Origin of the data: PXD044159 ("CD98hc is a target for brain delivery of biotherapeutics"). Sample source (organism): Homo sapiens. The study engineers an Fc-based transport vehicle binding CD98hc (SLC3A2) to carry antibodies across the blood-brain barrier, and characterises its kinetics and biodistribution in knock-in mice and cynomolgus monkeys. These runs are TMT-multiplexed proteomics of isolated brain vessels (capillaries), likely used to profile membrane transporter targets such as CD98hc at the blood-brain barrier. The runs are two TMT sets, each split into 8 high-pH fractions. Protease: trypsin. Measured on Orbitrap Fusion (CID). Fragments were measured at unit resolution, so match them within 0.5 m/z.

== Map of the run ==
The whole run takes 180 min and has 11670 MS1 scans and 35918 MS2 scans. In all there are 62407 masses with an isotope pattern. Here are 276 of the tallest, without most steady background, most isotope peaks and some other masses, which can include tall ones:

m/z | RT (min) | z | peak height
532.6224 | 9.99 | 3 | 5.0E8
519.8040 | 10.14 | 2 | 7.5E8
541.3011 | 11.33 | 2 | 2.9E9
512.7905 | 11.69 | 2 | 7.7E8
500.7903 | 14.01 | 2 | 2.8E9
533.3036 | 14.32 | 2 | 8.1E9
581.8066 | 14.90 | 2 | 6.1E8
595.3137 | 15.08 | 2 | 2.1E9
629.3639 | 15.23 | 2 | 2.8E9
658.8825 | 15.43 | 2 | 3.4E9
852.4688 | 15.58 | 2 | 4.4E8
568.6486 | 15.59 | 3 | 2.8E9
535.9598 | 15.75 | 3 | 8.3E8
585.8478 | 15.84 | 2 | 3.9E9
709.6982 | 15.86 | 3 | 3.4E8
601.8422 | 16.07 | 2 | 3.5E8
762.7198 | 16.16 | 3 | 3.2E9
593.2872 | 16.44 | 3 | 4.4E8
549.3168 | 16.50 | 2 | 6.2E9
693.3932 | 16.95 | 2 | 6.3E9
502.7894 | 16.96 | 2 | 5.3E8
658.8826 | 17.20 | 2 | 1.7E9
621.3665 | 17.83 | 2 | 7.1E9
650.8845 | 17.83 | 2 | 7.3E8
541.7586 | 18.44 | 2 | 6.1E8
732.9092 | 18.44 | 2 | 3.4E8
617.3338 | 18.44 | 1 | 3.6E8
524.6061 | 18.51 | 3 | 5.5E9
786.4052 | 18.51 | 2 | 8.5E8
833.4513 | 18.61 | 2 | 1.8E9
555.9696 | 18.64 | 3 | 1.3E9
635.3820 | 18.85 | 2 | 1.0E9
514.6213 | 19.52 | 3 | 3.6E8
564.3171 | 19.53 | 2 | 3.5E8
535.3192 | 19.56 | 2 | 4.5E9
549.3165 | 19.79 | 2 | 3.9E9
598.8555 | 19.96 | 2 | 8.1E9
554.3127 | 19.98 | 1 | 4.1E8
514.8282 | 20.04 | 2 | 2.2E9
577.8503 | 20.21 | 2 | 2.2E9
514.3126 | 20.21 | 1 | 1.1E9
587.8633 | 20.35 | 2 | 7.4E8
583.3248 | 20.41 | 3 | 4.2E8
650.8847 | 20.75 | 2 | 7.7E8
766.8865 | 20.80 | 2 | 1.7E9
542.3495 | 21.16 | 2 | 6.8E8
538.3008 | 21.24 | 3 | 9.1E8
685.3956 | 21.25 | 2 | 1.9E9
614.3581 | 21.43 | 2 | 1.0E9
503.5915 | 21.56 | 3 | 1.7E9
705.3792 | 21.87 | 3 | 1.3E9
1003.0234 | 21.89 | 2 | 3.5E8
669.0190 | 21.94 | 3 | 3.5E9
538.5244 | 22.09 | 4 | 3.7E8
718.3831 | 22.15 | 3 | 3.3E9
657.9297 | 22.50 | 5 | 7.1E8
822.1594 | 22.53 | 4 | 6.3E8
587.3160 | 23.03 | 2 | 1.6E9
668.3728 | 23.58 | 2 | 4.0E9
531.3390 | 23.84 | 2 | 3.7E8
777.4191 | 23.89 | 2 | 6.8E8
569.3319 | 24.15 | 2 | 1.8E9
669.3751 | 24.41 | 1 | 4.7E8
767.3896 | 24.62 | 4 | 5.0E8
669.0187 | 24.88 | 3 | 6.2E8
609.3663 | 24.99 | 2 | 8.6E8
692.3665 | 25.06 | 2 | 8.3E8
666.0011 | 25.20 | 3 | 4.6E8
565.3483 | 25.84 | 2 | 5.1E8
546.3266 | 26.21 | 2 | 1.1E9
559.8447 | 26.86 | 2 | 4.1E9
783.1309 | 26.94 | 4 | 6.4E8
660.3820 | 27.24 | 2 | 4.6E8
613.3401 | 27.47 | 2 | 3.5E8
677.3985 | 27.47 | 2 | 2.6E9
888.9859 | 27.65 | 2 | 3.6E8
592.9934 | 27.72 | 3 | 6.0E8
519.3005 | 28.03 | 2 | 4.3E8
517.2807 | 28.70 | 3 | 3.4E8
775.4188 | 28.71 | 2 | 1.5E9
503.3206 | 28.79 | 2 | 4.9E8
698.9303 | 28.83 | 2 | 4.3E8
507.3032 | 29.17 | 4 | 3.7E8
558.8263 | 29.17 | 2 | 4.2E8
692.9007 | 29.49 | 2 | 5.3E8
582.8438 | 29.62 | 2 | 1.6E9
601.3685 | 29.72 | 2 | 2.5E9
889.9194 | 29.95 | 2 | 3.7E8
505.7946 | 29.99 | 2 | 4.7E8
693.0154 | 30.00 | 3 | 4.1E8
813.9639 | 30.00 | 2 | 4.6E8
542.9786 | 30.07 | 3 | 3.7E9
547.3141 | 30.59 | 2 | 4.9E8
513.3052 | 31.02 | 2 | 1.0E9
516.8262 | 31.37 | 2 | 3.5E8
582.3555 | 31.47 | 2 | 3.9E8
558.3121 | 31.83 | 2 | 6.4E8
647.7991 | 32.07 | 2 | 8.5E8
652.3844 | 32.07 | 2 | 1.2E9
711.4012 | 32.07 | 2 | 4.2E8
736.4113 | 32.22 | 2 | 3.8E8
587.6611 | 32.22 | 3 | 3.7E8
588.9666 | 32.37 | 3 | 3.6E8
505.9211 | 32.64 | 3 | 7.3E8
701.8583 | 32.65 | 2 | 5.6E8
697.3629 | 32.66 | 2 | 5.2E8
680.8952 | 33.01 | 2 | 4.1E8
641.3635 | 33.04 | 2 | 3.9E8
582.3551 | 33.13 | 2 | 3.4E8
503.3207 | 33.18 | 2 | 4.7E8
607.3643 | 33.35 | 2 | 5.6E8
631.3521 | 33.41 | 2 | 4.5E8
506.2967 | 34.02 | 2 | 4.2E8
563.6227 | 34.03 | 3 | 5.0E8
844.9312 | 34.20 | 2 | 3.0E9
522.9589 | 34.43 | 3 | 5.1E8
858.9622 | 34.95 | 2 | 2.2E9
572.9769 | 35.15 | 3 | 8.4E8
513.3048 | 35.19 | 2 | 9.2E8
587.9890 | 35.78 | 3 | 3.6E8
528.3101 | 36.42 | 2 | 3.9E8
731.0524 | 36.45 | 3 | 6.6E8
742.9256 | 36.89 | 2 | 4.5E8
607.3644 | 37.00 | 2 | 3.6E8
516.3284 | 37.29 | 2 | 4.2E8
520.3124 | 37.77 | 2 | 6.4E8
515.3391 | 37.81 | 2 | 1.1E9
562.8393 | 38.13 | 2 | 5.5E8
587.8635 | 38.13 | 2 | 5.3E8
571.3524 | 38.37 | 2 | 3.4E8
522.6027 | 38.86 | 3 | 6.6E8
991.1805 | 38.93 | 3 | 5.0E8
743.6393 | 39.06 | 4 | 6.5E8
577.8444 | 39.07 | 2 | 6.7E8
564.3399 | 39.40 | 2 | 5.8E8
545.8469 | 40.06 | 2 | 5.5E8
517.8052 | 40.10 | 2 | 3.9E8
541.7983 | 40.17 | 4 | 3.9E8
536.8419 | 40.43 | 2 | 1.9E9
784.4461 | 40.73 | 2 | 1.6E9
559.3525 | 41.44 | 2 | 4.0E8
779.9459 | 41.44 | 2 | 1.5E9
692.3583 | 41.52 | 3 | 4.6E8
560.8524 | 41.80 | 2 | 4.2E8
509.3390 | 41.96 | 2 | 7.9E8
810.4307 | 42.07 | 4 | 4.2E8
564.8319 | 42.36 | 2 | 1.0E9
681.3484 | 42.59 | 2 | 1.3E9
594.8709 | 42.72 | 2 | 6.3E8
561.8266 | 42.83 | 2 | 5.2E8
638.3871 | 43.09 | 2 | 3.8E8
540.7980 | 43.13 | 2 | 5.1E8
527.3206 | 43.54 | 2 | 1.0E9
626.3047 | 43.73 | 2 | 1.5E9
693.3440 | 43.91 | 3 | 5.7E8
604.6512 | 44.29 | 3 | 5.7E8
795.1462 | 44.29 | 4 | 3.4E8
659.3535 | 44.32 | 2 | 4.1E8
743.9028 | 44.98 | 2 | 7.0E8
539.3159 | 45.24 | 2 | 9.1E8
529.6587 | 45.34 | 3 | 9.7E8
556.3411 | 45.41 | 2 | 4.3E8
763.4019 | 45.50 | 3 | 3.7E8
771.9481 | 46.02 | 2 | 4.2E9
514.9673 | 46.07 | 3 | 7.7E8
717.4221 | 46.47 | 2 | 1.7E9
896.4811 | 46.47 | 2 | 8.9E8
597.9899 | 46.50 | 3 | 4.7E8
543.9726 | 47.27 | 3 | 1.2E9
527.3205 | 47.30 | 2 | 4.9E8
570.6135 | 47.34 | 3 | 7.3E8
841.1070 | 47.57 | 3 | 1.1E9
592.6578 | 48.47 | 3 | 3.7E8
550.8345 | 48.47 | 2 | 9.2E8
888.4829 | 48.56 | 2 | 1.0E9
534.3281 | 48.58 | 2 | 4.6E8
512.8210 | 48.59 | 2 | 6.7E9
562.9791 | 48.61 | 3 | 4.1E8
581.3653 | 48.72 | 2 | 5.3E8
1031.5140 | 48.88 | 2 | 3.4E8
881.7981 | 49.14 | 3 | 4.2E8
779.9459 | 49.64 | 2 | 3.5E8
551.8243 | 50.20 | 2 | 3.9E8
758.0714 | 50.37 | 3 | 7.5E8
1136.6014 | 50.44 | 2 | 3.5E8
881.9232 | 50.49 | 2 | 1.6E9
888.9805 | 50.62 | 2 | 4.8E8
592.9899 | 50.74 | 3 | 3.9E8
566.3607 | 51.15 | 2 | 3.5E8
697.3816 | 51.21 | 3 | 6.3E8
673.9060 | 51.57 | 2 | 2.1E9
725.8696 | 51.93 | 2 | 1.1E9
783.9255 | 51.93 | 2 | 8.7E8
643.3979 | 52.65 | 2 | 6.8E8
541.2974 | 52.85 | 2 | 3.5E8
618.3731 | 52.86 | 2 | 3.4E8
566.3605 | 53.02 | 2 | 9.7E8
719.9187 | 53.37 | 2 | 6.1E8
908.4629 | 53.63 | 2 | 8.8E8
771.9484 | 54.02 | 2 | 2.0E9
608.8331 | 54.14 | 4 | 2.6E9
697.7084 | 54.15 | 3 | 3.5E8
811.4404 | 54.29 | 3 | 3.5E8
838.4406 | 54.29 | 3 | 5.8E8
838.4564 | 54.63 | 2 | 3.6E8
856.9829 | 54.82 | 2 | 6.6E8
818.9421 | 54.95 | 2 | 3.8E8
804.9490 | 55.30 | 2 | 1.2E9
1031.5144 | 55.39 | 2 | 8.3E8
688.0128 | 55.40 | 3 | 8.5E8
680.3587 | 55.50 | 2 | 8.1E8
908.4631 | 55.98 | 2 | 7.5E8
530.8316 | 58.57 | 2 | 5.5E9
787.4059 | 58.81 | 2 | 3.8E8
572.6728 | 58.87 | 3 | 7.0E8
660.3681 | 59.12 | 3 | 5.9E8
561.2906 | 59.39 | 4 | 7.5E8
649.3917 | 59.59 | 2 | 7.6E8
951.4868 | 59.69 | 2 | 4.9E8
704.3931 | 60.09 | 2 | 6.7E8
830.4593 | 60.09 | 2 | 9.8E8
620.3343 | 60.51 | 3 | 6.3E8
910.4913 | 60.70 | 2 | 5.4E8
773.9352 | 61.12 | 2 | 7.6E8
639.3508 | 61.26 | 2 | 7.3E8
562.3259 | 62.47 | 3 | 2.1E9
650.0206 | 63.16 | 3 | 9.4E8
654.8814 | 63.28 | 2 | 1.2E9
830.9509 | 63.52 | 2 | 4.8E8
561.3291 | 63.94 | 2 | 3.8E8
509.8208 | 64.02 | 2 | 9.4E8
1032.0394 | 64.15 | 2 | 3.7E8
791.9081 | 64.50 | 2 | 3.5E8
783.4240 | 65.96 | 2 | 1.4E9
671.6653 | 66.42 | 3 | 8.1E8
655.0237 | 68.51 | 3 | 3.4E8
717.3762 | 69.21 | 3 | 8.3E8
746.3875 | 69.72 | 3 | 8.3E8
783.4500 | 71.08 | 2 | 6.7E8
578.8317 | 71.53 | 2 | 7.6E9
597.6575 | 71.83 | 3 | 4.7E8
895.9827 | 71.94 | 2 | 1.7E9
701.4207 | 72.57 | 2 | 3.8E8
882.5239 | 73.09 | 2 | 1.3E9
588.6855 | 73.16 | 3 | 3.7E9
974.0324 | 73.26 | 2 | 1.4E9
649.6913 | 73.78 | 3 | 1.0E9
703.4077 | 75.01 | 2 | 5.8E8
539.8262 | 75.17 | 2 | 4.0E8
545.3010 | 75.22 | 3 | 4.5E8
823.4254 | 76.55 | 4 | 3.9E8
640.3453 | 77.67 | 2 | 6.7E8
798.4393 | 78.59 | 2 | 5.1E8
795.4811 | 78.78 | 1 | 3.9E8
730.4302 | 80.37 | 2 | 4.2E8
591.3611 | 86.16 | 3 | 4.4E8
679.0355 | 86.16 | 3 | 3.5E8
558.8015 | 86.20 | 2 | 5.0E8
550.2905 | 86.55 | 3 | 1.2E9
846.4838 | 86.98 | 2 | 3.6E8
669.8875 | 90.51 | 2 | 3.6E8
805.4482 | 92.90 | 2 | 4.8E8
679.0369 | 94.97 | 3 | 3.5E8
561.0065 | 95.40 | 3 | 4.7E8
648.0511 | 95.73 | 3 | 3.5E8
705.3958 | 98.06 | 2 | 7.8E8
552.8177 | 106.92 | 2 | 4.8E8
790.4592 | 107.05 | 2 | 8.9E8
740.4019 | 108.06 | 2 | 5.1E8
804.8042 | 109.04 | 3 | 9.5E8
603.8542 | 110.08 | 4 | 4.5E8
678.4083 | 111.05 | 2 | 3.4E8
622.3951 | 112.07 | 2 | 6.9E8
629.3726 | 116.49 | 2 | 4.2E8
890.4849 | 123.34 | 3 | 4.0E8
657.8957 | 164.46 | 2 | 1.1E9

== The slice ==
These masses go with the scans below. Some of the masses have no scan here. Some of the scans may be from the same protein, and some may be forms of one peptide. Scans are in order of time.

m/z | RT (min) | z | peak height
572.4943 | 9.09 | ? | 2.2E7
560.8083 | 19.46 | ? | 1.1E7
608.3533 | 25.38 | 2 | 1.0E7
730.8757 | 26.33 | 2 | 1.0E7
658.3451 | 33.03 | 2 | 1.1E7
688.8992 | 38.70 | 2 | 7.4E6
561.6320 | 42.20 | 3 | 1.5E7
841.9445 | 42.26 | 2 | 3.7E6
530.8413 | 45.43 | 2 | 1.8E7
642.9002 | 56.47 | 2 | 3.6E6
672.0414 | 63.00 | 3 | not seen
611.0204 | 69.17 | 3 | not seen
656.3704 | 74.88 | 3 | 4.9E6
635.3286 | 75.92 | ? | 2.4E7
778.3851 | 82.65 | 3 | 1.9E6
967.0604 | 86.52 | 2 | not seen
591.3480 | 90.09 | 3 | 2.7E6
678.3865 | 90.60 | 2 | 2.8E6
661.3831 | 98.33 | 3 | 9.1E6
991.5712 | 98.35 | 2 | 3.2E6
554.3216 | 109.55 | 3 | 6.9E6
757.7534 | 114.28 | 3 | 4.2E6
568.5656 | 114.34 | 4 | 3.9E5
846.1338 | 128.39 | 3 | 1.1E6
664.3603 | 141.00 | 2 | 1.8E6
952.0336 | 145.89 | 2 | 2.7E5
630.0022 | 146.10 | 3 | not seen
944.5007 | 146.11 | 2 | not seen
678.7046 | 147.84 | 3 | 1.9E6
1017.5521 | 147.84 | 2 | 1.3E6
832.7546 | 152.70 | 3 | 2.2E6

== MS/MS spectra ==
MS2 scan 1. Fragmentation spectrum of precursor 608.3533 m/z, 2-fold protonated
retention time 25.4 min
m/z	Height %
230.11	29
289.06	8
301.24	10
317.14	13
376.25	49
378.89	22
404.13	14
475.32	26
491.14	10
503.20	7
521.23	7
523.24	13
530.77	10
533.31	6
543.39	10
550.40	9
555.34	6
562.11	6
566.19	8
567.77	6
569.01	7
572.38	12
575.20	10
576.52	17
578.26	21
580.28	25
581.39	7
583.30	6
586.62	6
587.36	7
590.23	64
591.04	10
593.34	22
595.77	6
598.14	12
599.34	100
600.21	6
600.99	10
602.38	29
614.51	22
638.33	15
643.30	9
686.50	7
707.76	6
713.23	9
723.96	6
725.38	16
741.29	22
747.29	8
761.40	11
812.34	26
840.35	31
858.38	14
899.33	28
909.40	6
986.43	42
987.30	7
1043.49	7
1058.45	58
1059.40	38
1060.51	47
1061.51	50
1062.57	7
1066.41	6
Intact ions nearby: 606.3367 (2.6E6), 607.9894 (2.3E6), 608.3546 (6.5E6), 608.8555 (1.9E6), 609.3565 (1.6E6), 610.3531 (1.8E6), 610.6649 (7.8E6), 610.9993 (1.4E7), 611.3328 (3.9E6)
Peak identities:
  289.06 a1
  317.14 b1
  376.25 y1
  404.13 b2
  475.32 y2
  491.14 b3
  578.26 b4
  599.34 prec-H2O 2+
  638.33 y3
  725.38 y4
  741.29 b5
  812.34 y5
  840.35 b6
  899.33 y6
Candidate: (+229.16)-SSSSYVK(+229.16)
Confidence: 99%
Runners-up: nothing close
Protein: UPF0450 protein C17orf58 (C17orf58, Q2M2W7)

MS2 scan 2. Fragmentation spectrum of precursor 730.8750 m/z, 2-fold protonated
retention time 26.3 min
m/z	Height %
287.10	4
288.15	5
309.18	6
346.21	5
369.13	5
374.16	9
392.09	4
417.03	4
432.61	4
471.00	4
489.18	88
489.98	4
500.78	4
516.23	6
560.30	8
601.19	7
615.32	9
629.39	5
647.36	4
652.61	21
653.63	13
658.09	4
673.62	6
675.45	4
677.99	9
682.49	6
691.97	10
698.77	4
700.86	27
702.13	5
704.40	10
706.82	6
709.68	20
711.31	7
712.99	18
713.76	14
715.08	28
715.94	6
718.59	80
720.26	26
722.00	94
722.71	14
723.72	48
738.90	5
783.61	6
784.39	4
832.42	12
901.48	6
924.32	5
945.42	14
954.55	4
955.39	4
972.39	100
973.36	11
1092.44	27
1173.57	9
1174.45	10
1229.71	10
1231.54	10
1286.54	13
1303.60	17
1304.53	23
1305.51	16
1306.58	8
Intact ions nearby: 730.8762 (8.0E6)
Peak identities:
  287.10 b1
  346.21 a2
  369.13 y3
  374.16 b2
  489.18 b3
  489.98 b3 iso1
  516.23 y4
  560.30 b4
  615.32 b10 2+
  647.36 b5
  704.40 b6
  722.00 prec-H2O 2+
  832.42 b7
  901.48 y8
  945.42 b8
  954.55 y9-H2O
  955.39 y9-NH3
  972.39 y9
  973.36 y9 iso1
  1092.44 b9
  1174.45 y11
  1286.54 b11
Candidate: (+229.16)-GSDASGQLFHGR
Confidence: 99%
Runners-up: nothing close
Protein: 1-phosphatidylinositol 4,5-bisphosphate phosphodiesterase gamma-1 (PLCG1, P19174)

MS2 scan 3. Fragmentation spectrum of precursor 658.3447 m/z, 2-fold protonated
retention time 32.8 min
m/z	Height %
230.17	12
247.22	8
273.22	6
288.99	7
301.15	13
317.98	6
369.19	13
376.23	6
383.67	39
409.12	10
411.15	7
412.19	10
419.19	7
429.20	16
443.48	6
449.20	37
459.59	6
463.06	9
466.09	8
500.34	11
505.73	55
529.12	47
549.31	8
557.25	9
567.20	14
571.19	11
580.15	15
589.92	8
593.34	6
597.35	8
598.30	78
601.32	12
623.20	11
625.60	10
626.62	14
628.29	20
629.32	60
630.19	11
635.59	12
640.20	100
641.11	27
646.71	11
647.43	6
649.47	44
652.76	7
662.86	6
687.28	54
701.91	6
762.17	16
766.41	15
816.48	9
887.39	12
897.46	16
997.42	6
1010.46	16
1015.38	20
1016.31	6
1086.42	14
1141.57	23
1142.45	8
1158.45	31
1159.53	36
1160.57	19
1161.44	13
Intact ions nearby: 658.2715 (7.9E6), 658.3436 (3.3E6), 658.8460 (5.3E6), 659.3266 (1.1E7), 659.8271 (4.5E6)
Peak identities:
  273.22 a1
  301.15 b1
  383.67 b5 2+
  411.15 b2-H2O
  412.19 b2-NH3
  419.19 y3
  429.20 b2
  449.20 b6 2+
  500.34 b3
  505.73 b7 2+
  601.32 a4
  629.32 b4
  630.19 b4 iso1
  649.47 prec-H2O 2+
  687.28 y5
  766.41 b5
  816.48 y6
  887.39 y7
  897.46 b6
  997.42 y8-H2O
  1010.46 b7
  1015.38 y8
  1016.31 y8 iso1
  1141.57 b8
  1142.45 b8 iso1
Candidate: (+229.16)-AQAEHMLMR
Confidence: 99%
Runners-up: nothing close
Protein: 1-phosphatidylinositol 4,5-bisphosphate phosphodiesterase gamma-1 (PLCG1, P19174)

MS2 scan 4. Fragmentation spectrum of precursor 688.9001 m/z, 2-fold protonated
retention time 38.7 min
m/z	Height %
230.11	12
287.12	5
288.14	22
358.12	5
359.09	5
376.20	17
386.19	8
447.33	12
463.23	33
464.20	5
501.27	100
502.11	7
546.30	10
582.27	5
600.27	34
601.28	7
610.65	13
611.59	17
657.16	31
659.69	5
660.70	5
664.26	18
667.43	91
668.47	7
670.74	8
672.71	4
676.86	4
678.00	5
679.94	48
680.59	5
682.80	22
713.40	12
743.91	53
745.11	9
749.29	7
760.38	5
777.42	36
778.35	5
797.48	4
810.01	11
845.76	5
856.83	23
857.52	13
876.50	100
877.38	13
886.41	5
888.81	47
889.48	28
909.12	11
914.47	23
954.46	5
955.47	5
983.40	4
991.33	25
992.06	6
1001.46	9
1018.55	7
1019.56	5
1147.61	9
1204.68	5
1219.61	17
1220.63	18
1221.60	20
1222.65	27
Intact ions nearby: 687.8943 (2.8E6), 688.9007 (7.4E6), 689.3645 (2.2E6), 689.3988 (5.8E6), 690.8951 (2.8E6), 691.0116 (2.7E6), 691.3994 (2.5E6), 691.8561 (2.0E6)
Peak identities:
  287.12 b1
  376.20 y1
  386.19 b2
  463.23 y2
  464.20 y2 iso1
  501.27 b3
  502.11 b3 iso1
  582.27 y3-H2O
  600.27 y3
  601.28 y3 iso1
  664.26 b4
  679.94 prec-H2O 2+
  713.40 y4
  749.29 a5
  760.38 b5-NH3
  777.42 b5
  778.35 b5 iso1
  876.50 y5
  877.38 y5 iso1
  886.41 a6
  914.47 b6
  983.40 b7-H2O
  991.33 y6
  1001.46 b7
Candidate: (+229.16)-GVDYIHSK(+229.16)
Confidence: 99%
Runners-up: nothing close
Protein: Interferon-induced, double-stranded RNA-activated protein kinase (EIF2AK2, P19525)

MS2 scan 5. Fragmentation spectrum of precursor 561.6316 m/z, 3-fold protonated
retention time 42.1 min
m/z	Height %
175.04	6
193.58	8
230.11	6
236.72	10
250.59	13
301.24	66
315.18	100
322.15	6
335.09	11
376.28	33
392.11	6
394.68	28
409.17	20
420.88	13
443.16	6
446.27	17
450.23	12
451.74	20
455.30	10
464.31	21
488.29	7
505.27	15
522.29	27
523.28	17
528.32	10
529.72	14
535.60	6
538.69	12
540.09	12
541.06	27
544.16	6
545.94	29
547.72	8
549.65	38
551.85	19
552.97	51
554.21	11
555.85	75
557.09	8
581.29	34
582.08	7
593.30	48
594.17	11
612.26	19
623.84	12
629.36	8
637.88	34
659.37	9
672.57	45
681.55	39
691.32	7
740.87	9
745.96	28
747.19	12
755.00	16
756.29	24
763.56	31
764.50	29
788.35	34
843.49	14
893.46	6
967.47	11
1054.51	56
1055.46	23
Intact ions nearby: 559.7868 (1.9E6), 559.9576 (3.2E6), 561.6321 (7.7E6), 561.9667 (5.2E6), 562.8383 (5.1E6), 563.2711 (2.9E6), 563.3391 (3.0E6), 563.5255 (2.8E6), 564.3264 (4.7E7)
Peak identities:
  175.04 y1
  193.58 b1 2+
  250.59 b2 2+
  315.18 b3 2+
  322.15 y2
  392.11 y3-NH3
  409.17 y3
  420.88 b5 2+
  455.30 b6-H2O 2+
  464.31 b6 2+
  505.27 y4-NH3
  522.29 y4
  545.94 b7 2+
  555.85 prec-H2O 3+
  581.29 b8 2+
  593.30 y5
  594.17 y5 iso1
  612.26 b3-NH3
  629.36 b3
  637.88 b9 2+
  681.55 b10 2+
  745.96 b11-H2O 2+
  755.00 b11 2+
  756.29 y6
  843.49 y7
  1054.51 y9
  1055.46 y9 iso1
Candidate: (+229.16)-RNEPNSYAISFR
Confidence: 99%
Runners-up: nothing close
Protein: 1-phosphatidylinositol 4,5-bisphosphate phosphodiesterase gamma-1 (PLCG1, P19174)

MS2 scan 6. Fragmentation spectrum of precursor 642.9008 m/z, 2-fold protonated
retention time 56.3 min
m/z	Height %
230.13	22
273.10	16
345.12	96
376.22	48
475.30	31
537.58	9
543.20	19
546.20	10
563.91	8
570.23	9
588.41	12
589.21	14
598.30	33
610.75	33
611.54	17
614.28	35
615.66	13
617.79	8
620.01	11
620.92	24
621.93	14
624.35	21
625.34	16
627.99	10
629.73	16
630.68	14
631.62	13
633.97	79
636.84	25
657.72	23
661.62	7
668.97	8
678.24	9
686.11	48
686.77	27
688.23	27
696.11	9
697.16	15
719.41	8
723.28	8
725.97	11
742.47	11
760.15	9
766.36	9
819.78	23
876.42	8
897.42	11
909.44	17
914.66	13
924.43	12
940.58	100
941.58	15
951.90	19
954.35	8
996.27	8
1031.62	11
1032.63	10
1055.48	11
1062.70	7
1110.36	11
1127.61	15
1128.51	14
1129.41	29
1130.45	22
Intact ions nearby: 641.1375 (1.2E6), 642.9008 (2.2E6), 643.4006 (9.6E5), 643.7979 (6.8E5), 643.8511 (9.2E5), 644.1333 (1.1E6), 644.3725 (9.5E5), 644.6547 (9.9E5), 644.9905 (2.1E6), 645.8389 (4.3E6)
Peak identities:
  345.12 b1
  376.22 y1
  475.30 y2
  543.20 b3
  546.20 y3
  624.35 b4-H2O
  633.97 prec-H2O 2+
  742.47 y5
  909.44 b7
  940.58 y7
  941.58 y7 iso1
Candidate: (+229.16)-DPTVPAVK(+229.16)
Confidence: 95%
Runners-up: nothing close
Protein: Nesprin-2 (SYNE2, Q8WXH0)

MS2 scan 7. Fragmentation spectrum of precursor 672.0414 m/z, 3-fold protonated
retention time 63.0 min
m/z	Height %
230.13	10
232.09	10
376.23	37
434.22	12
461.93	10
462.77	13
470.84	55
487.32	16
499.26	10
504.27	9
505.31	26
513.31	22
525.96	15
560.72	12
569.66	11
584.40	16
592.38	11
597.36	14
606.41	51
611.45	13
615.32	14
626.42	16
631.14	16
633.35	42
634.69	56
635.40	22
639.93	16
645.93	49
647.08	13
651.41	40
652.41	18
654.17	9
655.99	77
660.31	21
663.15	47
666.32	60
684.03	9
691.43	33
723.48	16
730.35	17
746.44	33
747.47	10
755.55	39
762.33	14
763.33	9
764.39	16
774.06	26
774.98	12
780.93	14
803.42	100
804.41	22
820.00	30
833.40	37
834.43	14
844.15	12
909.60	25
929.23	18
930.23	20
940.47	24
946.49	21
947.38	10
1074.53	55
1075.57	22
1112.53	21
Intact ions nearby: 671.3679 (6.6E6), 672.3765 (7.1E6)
Peak identities:
  376.23 y1
  470.84 y6 2+
  487.32 b2 or y2-H2O
  505.31 y2
  525.96 y7-H2O 2+
  597.36 b9-H2O 2+ or b4-H2O
  606.41 b9 2+
  615.32 b4
  633.35 y3
  634.69 b10 2+
  666.32 prec-H2O 3+
  691.43 b11 2+
  746.44 y4
  747.47 y4 iso1
  755.55 b12 2+
  762.33 b5
  763.33 b5 iso1
  764.39 y12 2+
  803.42 y5
  804.41 y5 iso1
  820.00 b13 2+
  833.40 b6
  834.43 b6 iso1
  940.47 y6
  946.49 b7
  947.38 b7 iso1
  1074.53 b8
  1075.57 b8 iso1
Candidate: (+229.16)-QEAGFALQHGLQEK(+229.16)
Confidence: 99%
Runners-up: nothing close
Protein: Nesprin-2 (SYNE2, Q8WXH0)

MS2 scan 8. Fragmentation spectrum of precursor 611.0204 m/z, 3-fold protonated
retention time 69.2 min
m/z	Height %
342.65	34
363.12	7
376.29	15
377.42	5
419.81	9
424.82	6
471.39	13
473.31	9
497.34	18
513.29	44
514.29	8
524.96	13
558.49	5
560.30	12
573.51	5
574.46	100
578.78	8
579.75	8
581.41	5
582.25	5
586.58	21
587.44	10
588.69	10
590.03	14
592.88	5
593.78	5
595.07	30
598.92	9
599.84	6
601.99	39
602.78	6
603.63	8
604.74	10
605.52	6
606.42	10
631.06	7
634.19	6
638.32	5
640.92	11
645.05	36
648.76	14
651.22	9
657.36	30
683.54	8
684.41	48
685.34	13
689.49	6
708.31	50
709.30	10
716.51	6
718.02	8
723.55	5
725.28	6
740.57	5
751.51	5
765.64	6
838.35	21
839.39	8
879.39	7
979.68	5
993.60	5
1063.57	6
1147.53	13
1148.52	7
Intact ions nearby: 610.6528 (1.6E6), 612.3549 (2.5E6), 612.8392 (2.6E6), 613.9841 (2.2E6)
Peak identities:
  342.65 y4 2+
  363.12 b4 2+
  376.29 y1
  377.42 y1 iso1
  419.81 b5 2+
  473.31 y2-NH3
  497.34 y7 2+
  524.96 b7 2+
  560.30 a3
  574.46 b8 2+
  684.41 y4
  685.34 y4 iso1
  708.31 b4-NH3
  709.30 b4-NH3 iso1
  725.28 b4
  838.35 b5
  839.39 b5 iso1
  993.60 y7
  1147.53 b8
  1148.52 b8 iso1
Candidate: (+229.16)-DENHLPLVPPNK(+229.16)
Confidence: 99%
Runners-up: nothing close
Protein: Nesprin-2 (SYNE2, Q8WXH0)

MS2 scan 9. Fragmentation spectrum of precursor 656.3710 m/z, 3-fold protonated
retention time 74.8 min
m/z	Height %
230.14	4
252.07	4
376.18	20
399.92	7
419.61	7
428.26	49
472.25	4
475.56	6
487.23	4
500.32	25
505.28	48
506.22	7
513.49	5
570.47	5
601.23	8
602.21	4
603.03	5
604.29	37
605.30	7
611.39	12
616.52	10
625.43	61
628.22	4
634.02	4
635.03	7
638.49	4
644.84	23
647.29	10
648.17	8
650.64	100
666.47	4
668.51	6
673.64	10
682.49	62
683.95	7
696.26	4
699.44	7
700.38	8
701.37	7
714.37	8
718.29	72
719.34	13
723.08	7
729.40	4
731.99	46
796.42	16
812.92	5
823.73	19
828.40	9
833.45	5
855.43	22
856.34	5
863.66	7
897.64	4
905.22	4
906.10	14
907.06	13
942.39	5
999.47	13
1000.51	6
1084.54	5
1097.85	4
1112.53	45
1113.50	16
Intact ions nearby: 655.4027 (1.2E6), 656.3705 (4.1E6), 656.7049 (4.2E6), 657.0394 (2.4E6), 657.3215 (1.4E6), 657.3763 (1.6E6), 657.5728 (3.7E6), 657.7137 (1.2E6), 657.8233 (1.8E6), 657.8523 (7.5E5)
Peak identities:
  376.18 y1
  428.26 y5 2+
  472.25 b2
  487.23 y2-H2O
  500.32 b7 2+
  505.28 y2
  506.22 y2 iso1
  570.47 y8 2+
  601.23 b3
  602.21 b3 iso1
  604.29 y3
  605.30 y3 iso1
  616.52 b9-H2O 2+
  625.43 b9 2+
  650.64 prec-H2O 3+
  682.49 b10 2+
  683.95 y10 2+
  696.26 b4-H2O
  700.38 y4-H2O
  714.37 b4
  718.29 y4
  719.34 y4 iso1
  731.99 b11 2+
  796.42 b12 2+
  812.92 y12 2+
  828.40 b5
  855.43 y5
  856.34 y5 iso1
  942.39 b6
  999.47 b7
  1000.51 b7 iso1
  1112.53 b8
  1113.50 b8 iso1
Candidate: (+229.16)-IEEINNGLHNVEK(+229.16)
Confidence: 99%
Runners-up: nothing close
Protein: Nesprin-2 (SYNE2, Q8WXH0)

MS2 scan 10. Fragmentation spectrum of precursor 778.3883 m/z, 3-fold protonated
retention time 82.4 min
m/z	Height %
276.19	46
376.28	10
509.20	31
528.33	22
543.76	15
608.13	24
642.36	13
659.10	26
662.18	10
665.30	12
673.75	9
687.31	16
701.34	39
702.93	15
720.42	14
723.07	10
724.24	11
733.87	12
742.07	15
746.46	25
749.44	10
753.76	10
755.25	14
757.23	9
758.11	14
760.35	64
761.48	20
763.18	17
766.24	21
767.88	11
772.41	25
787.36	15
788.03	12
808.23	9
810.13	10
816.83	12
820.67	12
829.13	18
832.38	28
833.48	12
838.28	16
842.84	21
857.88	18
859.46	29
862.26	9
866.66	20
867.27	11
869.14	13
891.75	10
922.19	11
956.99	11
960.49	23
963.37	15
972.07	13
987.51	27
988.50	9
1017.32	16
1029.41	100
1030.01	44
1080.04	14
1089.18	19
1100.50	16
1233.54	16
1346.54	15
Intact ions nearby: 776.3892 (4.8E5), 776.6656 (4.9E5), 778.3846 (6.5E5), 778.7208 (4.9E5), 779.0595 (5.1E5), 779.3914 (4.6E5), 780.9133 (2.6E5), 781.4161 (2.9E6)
Peak identities:
  276.19 y2
  509.20 b8 2+
  528.33 y4
  543.76 b9-H2O 2+
  687.31 y12 2+
  701.34 b5
  760.35 y6
  761.48 y6 iso1
  772.41 prec-H2O 3+
  787.36 b13 2+
  816.83 y14 2+
  829.13 b14-H2O 2+
  832.38 b6
  833.48 b6 iso1
  838.28 b14 2+
  859.46 y7
  960.49 b7 or y17 2+
  972.07 b16 2+
  987.51 y8
  988.50 y8 iso1
  1029.41 b17 2+
  1080.04 b18 2+
  1100.50 y9
  1233.54 b10
Candidate: (+229.16)-LASAEMQGSELQVTMHDTR
Confidence: 99%
Runners-up: nothing close
Protein: Basal cell adhesion molecule (BCAM, P50895)

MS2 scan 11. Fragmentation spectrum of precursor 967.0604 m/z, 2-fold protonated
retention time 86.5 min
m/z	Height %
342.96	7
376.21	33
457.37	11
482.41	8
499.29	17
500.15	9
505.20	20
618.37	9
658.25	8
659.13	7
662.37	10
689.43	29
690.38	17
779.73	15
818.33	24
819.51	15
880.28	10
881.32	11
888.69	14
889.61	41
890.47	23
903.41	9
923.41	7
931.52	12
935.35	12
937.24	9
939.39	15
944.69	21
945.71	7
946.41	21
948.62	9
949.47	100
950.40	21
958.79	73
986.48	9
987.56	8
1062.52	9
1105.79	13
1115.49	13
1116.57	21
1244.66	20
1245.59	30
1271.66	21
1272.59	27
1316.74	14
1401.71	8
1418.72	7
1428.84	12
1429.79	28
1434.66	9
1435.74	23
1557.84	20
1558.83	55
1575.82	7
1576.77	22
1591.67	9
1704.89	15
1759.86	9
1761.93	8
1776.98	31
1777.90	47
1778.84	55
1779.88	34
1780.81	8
Peak identities:
  376.21 y1
  482.41 b2-NH3
  499.29 b2
  505.20 y2
  618.37 y3
  662.37 b3
  689.43 y4
  690.38 y4 iso1
  818.33 y5
  819.51 y5 iso1
  986.48 b6
  1115.49 b7
  1244.66 b8
  1271.66 y9
  1428.84 b10
  1434.66 y10
  1557.84 b11
Candidate: (+229.16)-LRYPINEEALEK(+229.16)
Confidence: 99%
Runners-up: nothing close
Protein: 1-phosphatidylinositol 4,5-bisphosphate phosphodiesterase gamma-1 (PLCG1, P19174)

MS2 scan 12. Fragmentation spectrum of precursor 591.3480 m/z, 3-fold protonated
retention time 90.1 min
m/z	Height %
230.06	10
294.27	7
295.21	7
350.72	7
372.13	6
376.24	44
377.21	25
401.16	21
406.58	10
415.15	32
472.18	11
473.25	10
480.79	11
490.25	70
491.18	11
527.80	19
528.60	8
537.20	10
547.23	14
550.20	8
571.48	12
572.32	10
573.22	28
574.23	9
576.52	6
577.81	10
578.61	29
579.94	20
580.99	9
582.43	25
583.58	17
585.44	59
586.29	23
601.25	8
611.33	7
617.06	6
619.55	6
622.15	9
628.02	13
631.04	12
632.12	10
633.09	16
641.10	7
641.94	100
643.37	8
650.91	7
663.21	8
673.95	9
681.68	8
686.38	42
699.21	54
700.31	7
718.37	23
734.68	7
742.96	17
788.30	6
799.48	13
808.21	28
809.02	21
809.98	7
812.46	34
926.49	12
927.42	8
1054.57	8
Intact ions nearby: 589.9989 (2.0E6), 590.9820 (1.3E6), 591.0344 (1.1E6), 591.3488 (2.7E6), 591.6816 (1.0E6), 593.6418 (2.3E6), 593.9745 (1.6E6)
Peak identities:
  295.21 y3 2+
  376.24 y1
  406.58 b5 2+
  480.79 y6 2+
  490.25 y2
  491.18 y2 iso1
  527.80 b7 2+
  537.20 y7 2+
  585.44 prec-H2O 3+
  641.94 b9 2+
  699.21 b10 2+
  718.37 y4
  812.46 b5
  926.49 b6
  927.42 b6 iso1
  1054.57 b7
Candidate: (+229.16)-NELLLNQEVNK(+229.16)
Confidence: 99%
Runners-up: nothing close
Protein: Nesprin-2 (SYNE2, Q8WXH0)

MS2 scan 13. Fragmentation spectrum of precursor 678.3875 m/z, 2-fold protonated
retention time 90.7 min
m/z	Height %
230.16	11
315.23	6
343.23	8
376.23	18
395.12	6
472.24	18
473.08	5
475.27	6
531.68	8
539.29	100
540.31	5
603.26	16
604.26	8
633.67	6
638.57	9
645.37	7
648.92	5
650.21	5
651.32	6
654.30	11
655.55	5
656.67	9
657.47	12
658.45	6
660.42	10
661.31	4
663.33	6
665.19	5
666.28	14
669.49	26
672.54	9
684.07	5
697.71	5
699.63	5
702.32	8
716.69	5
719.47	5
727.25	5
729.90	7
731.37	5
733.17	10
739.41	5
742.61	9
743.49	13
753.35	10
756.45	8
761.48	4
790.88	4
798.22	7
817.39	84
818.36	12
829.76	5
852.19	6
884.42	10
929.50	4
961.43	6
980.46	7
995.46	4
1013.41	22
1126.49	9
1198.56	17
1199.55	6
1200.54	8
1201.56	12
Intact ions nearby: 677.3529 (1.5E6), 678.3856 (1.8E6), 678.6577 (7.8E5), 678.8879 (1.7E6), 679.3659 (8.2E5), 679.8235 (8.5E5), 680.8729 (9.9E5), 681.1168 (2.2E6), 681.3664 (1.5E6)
Peak identities:
  315.23 a1
  343.23 b1
  376.23 y1
  472.24 b2
  473.08 b2 iso1
  539.29 y2
  540.31 y2 iso1
  603.26 b3
  604.26 b3 iso1
  654.30 y3
  669.49 prec-H2O 2+
  702.32 b4
  753.35 y4
  817.39 b5
  818.36 b5 iso1
  884.42 y5
  980.46 b6
  995.46 y6-H2O
  1013.41 y6
Candidate: (+229.16)-IEMVDYK(+229.16)
Confidence: 99%
Runners-up: nothing close
Protein: Lymphocyte antigen 75 (LY75, O60449)

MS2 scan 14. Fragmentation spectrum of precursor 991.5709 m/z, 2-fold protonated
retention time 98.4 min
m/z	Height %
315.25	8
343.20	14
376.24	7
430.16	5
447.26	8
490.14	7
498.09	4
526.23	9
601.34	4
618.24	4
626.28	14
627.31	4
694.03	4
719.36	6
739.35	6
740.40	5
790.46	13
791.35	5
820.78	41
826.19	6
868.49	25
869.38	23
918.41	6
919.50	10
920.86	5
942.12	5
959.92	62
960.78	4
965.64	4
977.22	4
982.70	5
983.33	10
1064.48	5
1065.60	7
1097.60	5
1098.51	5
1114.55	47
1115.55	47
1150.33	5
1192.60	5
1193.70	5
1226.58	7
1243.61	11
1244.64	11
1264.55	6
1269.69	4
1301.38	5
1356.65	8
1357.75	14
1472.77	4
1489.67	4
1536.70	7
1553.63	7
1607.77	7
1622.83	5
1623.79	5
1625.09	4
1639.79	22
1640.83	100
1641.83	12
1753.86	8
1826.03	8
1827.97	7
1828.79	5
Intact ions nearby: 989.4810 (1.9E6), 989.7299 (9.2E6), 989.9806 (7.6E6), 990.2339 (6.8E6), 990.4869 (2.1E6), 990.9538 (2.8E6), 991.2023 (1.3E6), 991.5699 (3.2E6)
Peak identities:
  315.25 a1
  343.20 b1
  376.24 y1
  490.14 y2
  601.34 y3-NH3
  618.24 y3
  626.28 b4
  627.31 b4 iso1
  719.36 y4
  739.35 b5
  790.46 y5
  791.35 y5 iso1
  820.78 y13 2+
  868.49 b6
  918.41 y6
  982.70 prec-H2O 2+
  983.33 prec-NH3 2+
  1064.48 b8
  1097.60 y8-NH3
  1114.55 y8
  1192.60 b9
  1226.58 y9-NH3
  1243.61 y9
  1356.65 y10
  1622.83 y13-NH3
  1623.79 y13-NH3 iso1
  1639.79 y13
Candidate: (+229.16)-LPGELEPVQATQNK(+229.16)
Confidence: 99%
Runners-up: nothing close
Protein: Eukaryotic translation initiation factor 3 subunit G (EIF3G, O75821)

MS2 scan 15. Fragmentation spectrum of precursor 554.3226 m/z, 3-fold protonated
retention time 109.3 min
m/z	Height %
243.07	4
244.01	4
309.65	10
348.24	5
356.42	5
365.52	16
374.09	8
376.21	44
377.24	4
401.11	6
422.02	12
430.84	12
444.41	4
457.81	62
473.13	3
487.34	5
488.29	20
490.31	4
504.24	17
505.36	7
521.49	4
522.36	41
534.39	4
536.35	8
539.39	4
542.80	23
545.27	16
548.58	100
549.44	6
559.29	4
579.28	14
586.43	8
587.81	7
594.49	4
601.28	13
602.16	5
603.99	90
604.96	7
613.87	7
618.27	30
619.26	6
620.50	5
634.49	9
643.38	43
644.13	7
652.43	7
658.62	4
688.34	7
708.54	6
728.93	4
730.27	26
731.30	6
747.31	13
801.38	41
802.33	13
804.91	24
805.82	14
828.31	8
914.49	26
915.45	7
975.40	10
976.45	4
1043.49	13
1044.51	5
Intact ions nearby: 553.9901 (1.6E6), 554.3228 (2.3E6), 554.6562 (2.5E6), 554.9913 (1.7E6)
Peak identities:
  309.65 y3 2+
  374.09 y4 2+
  376.21 y1
  377.24 y1 iso1
  401.11 b5 2+
  430.84 y5 2+
  457.81 b6 2+
  504.24 y2
  505.36 y2 iso1
  522.36 b7 2+
  542.80 y7-H2O 2+
  548.58 prec-H2O 3+
  559.29 b3
  579.28 b8 2+
  601.28 y3-NH3
  602.16 y3-NH3 iso1
  618.27 y3
  619.26 y3 iso1
  634.49 b9-H2O 2+
  643.38 b9 2+
  688.34 b4
  730.27 y4-NH3
  731.30 y4-NH3 iso1
  747.31 y4
  801.38 b5
  802.33 b5 iso1
  914.49 b6
  915.45 b6 iso1
  1043.49 b7
  1044.51 b7 iso1
Candidate: (+229.16)-TLDEILENQK(+229.16)
Confidence: 90%
Runners-up: nothing close

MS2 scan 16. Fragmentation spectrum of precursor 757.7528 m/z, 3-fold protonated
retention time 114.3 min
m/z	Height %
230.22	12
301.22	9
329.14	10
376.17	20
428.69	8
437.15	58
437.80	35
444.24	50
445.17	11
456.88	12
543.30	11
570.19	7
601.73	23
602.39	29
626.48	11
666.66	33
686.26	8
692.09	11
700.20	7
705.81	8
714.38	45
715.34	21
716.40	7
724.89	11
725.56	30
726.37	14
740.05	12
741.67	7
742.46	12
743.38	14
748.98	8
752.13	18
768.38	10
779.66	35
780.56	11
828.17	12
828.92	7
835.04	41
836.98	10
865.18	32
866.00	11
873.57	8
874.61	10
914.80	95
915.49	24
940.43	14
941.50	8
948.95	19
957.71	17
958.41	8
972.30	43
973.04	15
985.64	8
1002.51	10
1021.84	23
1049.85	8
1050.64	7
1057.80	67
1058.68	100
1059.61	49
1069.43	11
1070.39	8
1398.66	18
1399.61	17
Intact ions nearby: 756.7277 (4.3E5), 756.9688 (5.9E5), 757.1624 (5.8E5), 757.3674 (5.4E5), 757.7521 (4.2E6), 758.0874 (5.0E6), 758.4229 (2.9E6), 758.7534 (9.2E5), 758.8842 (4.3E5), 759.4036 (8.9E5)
Peak identities:
  301.22 a1
  329.14 b1
  376.17 y1
  437.15 y5 2+
  444.24 b2
  445.17 b2 iso1
  543.30 b3
  601.73 y8 2+
  626.48 b10-H2O 2+
  666.66 y9 2+
  700.20 b11 2+
  714.38 b5
  715.34 b5 iso1
  725.56 y4-NH3
  726.37 y4-NH3 iso1
  742.46 y4
  779.66 y11 2+
  865.18 y13 2+
  873.57 y5
  914.80 y14 2+
  940.43 b7
  941.50 b7 iso1
  948.95 b15 2+
  972.30 y15 2+
  985.64 y6-NH3
  1002.51 y6
  1069.43 b8
  1070.39 b8 iso1
  1398.66 b11
  1399.61 b11 iso1
Candidate: (+229.16)-VDVGNPEESLEMPLRK(+229.16)
Confidence: 99%
Runners-up: nothing close
Protein: Nesprin-2 (SYNE2, Q8WXH0)

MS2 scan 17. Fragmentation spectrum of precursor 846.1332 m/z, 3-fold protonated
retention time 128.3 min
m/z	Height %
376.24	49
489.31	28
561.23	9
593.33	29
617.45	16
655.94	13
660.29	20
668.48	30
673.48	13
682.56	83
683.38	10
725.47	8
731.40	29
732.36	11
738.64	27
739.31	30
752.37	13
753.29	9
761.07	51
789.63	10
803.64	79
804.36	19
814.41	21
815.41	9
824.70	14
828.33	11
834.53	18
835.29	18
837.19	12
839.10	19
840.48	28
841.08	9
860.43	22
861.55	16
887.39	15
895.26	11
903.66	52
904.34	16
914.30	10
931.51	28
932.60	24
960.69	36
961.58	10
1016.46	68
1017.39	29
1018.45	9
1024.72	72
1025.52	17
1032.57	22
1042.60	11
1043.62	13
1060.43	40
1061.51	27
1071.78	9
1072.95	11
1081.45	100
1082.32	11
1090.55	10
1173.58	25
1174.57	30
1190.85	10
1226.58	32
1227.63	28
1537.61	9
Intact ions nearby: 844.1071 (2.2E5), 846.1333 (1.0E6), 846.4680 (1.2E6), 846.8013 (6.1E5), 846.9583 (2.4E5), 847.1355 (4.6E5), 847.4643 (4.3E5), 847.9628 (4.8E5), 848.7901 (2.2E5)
Peak identities:
  376.24 y1
  489.31 y2
  617.45 y3
  655.94 y9 2+
  673.48 b9-H2O 2+ or b3
  682.56 b9 2+
  731.40 y4
  732.36 y4 iso1
  739.31 b10 2+
  761.07 y11 2+
  803.64 b11 2+
  839.10 b12 2+
  860.43 y5
  887.39 b5
  903.66 b13 2+
  931.51 y6
  960.69 b14 2+
  1016.46 b6
  1017.39 b6 iso1
  1024.72 b15 2+
  1060.43 y7
  1061.51 y7 iso1
  1081.45 b16 2+
  1090.55 y16 2+
  1173.58 y8
  1226.58 b8
  1227.63 b8 iso1
Candidate: (+229.16)-QWETLEPLHLEAENQIK(+229.16)
Confidence: 99%
Runners-up: nothing close
Protein: Nesprin-2 (SYNE2, Q8WXH0)

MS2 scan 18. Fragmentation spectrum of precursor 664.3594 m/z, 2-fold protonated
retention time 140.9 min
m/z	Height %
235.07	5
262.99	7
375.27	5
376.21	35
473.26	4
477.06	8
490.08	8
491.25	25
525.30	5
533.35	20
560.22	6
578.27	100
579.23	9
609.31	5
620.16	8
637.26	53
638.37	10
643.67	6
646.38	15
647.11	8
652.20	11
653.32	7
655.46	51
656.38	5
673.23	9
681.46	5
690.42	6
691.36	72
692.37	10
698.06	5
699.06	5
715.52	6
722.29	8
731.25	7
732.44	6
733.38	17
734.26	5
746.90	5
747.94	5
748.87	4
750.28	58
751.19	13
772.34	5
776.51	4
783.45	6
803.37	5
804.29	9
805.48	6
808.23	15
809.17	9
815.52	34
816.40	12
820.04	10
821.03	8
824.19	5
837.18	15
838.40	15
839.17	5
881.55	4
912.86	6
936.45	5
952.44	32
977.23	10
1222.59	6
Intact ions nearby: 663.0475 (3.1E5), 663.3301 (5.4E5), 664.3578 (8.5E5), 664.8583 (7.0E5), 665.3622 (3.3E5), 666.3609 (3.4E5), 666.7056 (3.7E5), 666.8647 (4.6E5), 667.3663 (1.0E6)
Peak identities:
  235.07 a2
  262.99 b2
  376.21 y1
  490.08 b4
  491.25 y2
  533.35 y7 2+
  560.22 y3-H2O
  578.27 y3
  579.23 y3 iso1
  609.31 a5
  620.16 b5-NH3
  637.26 b5
  638.37 b5 iso1
  655.46 prec-H2O 2+
  691.36 y4
  692.37 y4 iso1
  722.29 a6
  733.38 b6-NH3
  734.26 b6-NH3 iso1
  750.28 b6
  751.19 b6 iso1
  838.40 y5
  952.44 y6
Candidate: DFINFISDK(+229.16)
Confidence: 99%
Runners-up: nothing close
Protein: Thioredoxin-related transmembrane protein 1 (TMX1, Q9H3N1)

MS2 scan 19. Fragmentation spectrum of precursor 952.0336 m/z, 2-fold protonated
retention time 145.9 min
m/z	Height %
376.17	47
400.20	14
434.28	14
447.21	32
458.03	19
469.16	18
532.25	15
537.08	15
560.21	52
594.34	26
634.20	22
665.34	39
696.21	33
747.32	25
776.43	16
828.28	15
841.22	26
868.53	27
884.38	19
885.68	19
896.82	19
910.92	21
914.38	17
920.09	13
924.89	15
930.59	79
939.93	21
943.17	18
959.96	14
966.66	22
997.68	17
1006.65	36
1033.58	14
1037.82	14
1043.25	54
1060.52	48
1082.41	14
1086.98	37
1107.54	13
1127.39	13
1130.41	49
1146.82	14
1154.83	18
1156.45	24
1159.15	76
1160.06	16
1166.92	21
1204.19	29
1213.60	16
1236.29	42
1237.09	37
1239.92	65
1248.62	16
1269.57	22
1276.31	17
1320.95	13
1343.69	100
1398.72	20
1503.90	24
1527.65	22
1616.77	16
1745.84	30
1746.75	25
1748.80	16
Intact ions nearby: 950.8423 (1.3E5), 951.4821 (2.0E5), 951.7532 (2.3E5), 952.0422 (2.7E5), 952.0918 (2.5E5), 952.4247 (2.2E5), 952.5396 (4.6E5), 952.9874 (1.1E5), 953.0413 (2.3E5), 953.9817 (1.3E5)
Peak identities:
  376.17 y1
  400.20 b2
  532.25 a3
  560.21 b3
  634.20 y3
  747.32 y4
  914.38 b7
  943.17 prec-H2O 2+
  1060.52 y7
  1156.45 b9
  1269.57 b10
  1343.69 y10
  1398.72 b11
  1527.65 b12
  1616.77 y12
Candidate: (+229.16)-GLC(+57.02)PSVAEIIEEK(+229.16)
Confidence: 99%
Runners-up: nothing close
Protein: Nesprin-2 (SYNE2, Q8WXH0)

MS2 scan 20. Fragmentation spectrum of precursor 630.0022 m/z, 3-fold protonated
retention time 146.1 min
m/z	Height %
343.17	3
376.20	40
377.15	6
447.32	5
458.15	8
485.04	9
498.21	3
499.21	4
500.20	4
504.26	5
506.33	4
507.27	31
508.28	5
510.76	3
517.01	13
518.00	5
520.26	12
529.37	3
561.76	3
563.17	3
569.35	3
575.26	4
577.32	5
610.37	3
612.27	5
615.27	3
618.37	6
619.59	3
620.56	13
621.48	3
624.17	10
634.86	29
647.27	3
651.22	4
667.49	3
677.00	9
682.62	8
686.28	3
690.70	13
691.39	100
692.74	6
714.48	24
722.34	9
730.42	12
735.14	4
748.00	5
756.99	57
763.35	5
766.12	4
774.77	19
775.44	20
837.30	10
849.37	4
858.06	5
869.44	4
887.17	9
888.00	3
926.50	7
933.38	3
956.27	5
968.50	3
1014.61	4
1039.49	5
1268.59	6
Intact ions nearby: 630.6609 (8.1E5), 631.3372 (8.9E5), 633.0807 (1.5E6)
Peak identities:
  376.20 y1
  506.33 b2
  507.27 y2
  508.28 y2 iso1
  520.26 b6 2+
  563.17 y7 2+
  577.32 b7 2+
  620.56 y3
  621.48 y3 iso1
  624.17 prec-H2O 3+
  634.86 b8 2+
  682.62 b9-H2O 2+ or y9-H2O 2+
  691.39 b9 2+
  756.99 b10 2+
  763.35 b4
  849.37 y5
  926.50 b5
  1039.49 b6
  1268.59 b8
Candidate: (+229.16)-FEQEYLNDLMK(+229.16)
Confidence: 99%
Runners-up: nothing close
Protein: Lymphocyte antigen 75 (LY75, O60449)

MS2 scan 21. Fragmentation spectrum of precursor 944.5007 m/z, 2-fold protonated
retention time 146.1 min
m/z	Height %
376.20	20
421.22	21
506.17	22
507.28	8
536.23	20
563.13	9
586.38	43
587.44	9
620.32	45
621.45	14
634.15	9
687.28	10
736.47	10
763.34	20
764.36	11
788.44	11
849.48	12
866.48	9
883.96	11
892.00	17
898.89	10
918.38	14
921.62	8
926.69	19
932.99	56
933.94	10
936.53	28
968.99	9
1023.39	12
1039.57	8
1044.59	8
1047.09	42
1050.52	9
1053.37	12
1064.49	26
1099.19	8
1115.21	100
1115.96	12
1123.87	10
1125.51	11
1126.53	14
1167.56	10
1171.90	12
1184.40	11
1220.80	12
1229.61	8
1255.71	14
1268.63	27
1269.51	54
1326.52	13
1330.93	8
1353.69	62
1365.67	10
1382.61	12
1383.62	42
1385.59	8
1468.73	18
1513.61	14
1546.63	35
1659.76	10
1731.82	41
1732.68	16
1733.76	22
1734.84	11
The same neutral mass as scan 20, in a different charge state and at about the same time. The peaks in common include that scan's b2, b4, b6, b8, y1, y2, y3 and y5.
Peak identities:
  376.20 y1
  506.17 b2
  507.28 y2
  620.32 y3
  621.45 y3 iso1
  634.15 b3
  763.34 b4
  764.36 b4 iso1
  849.48 y5
  1039.57 b6
  1125.51 y7
  1268.63 b8
  1353.69 a9
  1365.67 y9-NH3
  1382.61 y9
Candidate: (+229.16)-FEQEYLNDLMK(+229.16)
Confidence: 90%
Runners-up: nothing close
Protein: Lymphocyte antigen 75 (LY75, O60449)

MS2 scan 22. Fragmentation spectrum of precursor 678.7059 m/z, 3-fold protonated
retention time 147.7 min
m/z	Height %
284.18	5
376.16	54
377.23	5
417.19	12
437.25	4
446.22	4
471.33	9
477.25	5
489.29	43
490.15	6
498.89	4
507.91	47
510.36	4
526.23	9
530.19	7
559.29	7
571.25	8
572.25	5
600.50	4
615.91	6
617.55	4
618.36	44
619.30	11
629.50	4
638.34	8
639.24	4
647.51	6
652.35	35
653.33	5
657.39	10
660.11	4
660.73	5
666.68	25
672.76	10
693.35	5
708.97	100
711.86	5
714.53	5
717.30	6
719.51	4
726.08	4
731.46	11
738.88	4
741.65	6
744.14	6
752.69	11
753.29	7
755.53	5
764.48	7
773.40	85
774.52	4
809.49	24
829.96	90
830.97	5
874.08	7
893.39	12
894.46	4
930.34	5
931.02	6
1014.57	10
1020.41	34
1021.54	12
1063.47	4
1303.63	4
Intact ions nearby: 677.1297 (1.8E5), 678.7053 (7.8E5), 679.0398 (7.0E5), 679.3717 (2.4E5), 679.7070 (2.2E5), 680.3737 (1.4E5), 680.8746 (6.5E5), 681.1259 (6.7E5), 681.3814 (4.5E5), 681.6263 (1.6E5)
Peak identities:
  376.16 y1
  377.23 y1 iso1
  437.25 b6-H2O 2+
  446.22 b6 2+
  471.33 y2-H2O
  489.29 y2
  490.15 y2 iso1
  507.91 y6 2+
  559.29 b8 2+
  618.36 y3
  619.30 y3 iso1
  652.35 b9 2+
  657.39 b4-H2O
  672.76 prec-H2O 3+
  708.97 b10 2+
  731.46 y4
  773.40 b11 2+
  829.96 b12 2+
  1014.57 y6
  1020.41 b7
  1021.54 b7 iso1
  1303.63 b9
Candidate: (+229.16)-NPSFSEEPWLEIK(+229.16)
Confidence: 99%
Runners-up: nothing close
Protein: Nesprin-2 (SYNE2, Q8WXH0)

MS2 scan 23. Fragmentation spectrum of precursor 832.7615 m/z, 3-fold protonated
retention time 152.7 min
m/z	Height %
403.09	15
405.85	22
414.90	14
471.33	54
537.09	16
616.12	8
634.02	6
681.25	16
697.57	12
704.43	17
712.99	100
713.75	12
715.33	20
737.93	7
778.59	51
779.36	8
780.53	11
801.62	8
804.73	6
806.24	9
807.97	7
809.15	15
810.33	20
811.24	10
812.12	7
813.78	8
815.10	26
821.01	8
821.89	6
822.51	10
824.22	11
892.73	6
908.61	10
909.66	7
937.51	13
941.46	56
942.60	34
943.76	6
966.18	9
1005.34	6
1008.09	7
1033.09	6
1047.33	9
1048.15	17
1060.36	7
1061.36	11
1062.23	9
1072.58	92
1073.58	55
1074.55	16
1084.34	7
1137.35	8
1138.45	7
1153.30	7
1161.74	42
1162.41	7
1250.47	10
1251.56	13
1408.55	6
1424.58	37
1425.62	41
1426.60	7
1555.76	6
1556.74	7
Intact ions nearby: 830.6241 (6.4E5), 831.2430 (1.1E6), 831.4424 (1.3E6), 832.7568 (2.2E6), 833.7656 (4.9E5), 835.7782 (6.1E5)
Peak identities:
  403.09 y3
  414.90 b6 2+
  471.33 b7 2+
  681.25 y5
  712.99 y11 2+
  715.33 b5
  778.59 y12 2+
  780.53 b12 2+
  810.33 b6-H2O
  811.24 b6-H2O iso1
  908.61 b14 2+
  937.51 y7
  941.46 b7
  942.60 b7 iso1
  966.18 b15 2+
  1047.33 b16 2+
  1072.58 b8
  1073.58 b8 iso1
  1084.34 y8
  1161.74 b18 2+
  1424.58 y11
  1425.62 y11 iso1
  1555.76 y12
Candidate: (+229.16)-TPVSTIIMPNEFQQDYDIR
Confidence: 90%
Runners-up: nothing close
Protein: Lymphocyte antigen 75 (LY75, O60449)

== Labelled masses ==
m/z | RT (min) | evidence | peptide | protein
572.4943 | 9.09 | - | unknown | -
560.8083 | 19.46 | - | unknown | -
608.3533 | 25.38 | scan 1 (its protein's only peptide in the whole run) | (+229.16)-SSSSYVK(+229.16) | C17orf58 (rests on one peptide)
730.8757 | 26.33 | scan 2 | (+229.16)-GSDASGQLFHGR | PLCG1
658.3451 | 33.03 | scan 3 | (+229.16)-AQAEHMLMR | PLCG1
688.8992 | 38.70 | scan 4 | (+229.16)-GVDYIHSK(+229.16) | EIF2AK2
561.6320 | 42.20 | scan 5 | (+229.16)-RNEPNSYAISFR | PLCG1
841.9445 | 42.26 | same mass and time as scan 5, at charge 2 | (+229.16)-RNEPNSYAISFR | PLCG1
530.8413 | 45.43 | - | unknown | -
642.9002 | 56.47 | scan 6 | (+229.16)-DPTVPAVK(+229.16) | SYNE2
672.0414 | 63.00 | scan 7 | (+229.16)-QEAGFALQHGLQEK(+229.16) | SYNE2
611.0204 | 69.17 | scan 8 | (+229.16)-DENHLPLVPPNK(+229.16) | SYNE2
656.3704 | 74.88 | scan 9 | (+229.16)-IEEINNGLHNVEK(+229.16) | SYNE2
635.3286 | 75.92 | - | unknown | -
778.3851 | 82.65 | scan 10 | (+229.16)-LASAEMQGSELQVTMHDTR | BCAM
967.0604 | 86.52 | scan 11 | (+229.16)-LRYPINEEALEK(+229.16) | PLCG1
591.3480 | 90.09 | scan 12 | (+229.16)-NELLLNQEVNK(+229.16) | SYNE2
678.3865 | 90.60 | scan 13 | (+229.16)-IEMVDYK(+229.16) | LY75
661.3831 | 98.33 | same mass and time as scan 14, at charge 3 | (+229.16)-LPGELEPVQATQNK(+229.16) | EIF3G
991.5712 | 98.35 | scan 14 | (+229.16)-LPGELEPVQATQNK(+229.16) | EIF3G
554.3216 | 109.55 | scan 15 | (+229.16)-TLDEILENQK(+229.16) | -
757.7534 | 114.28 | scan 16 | (+229.16)-VDVGNPEESLEMPLRK(+229.16) | SYNE2
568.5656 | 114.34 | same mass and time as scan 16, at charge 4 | (+229.16)-VDVGNPEESLEMPLRK(+229.16) | SYNE2
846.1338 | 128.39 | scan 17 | (+229.16)-QWETLEPLHLEAENQIK(+229.16) | SYNE2
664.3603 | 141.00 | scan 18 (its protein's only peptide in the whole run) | DFINFISDK(+229.16) | TMX1 (rests on one peptide)
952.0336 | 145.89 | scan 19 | (+229.16)-GLC(+57.02)PSVAEIIEEK(+229.16) | SYNE2
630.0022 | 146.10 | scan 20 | (+229.16)-FEQEYLNDLMK(+229.16) | LY75
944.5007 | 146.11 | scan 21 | (+229.16)-FEQEYLNDLMK(+229.16) | LY75
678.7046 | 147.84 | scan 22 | (+229.16)-NPSFSEEPWLEIK(+229.16) | SYNE2
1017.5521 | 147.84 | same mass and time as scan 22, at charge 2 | (+229.16)-NPSFSEEPWLEIK(+229.16) | SYNE2
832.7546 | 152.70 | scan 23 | (+229.16)-TPVSTIIMPNEFQQDYDIR | LY75

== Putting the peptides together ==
- Scans 2, 3, 5 and 11: 4 peptides of 1-phosphatidylinositol 4,5-bisphosphate phosphodiesterase gamma-1 (PLCG1, P19174). These scans cover residues 676-684, 696-707, 752-763 and 1232-1243 of its 1290 residues.
- Scans 6, 7, 8, 9, 12, 16, 17, 19 and 22: 9 peptides of Nesprin-2 (SYNE2, Q8WXH0). These scans cover residues 451-462, 1457-1464, 2165-2178, 2215-2227, 2712-2728, 2965-2975, 3284-3299, 3692-3704 and 5346-5358 of its 6885 residues.
- Scans 13, 20, 21 and 23: 3 peptides of Lymphocyte antigen 75 (LY75, O60449). These scans cover residues 536-546, 732-750 and 1382-1388 of its 1722 residues.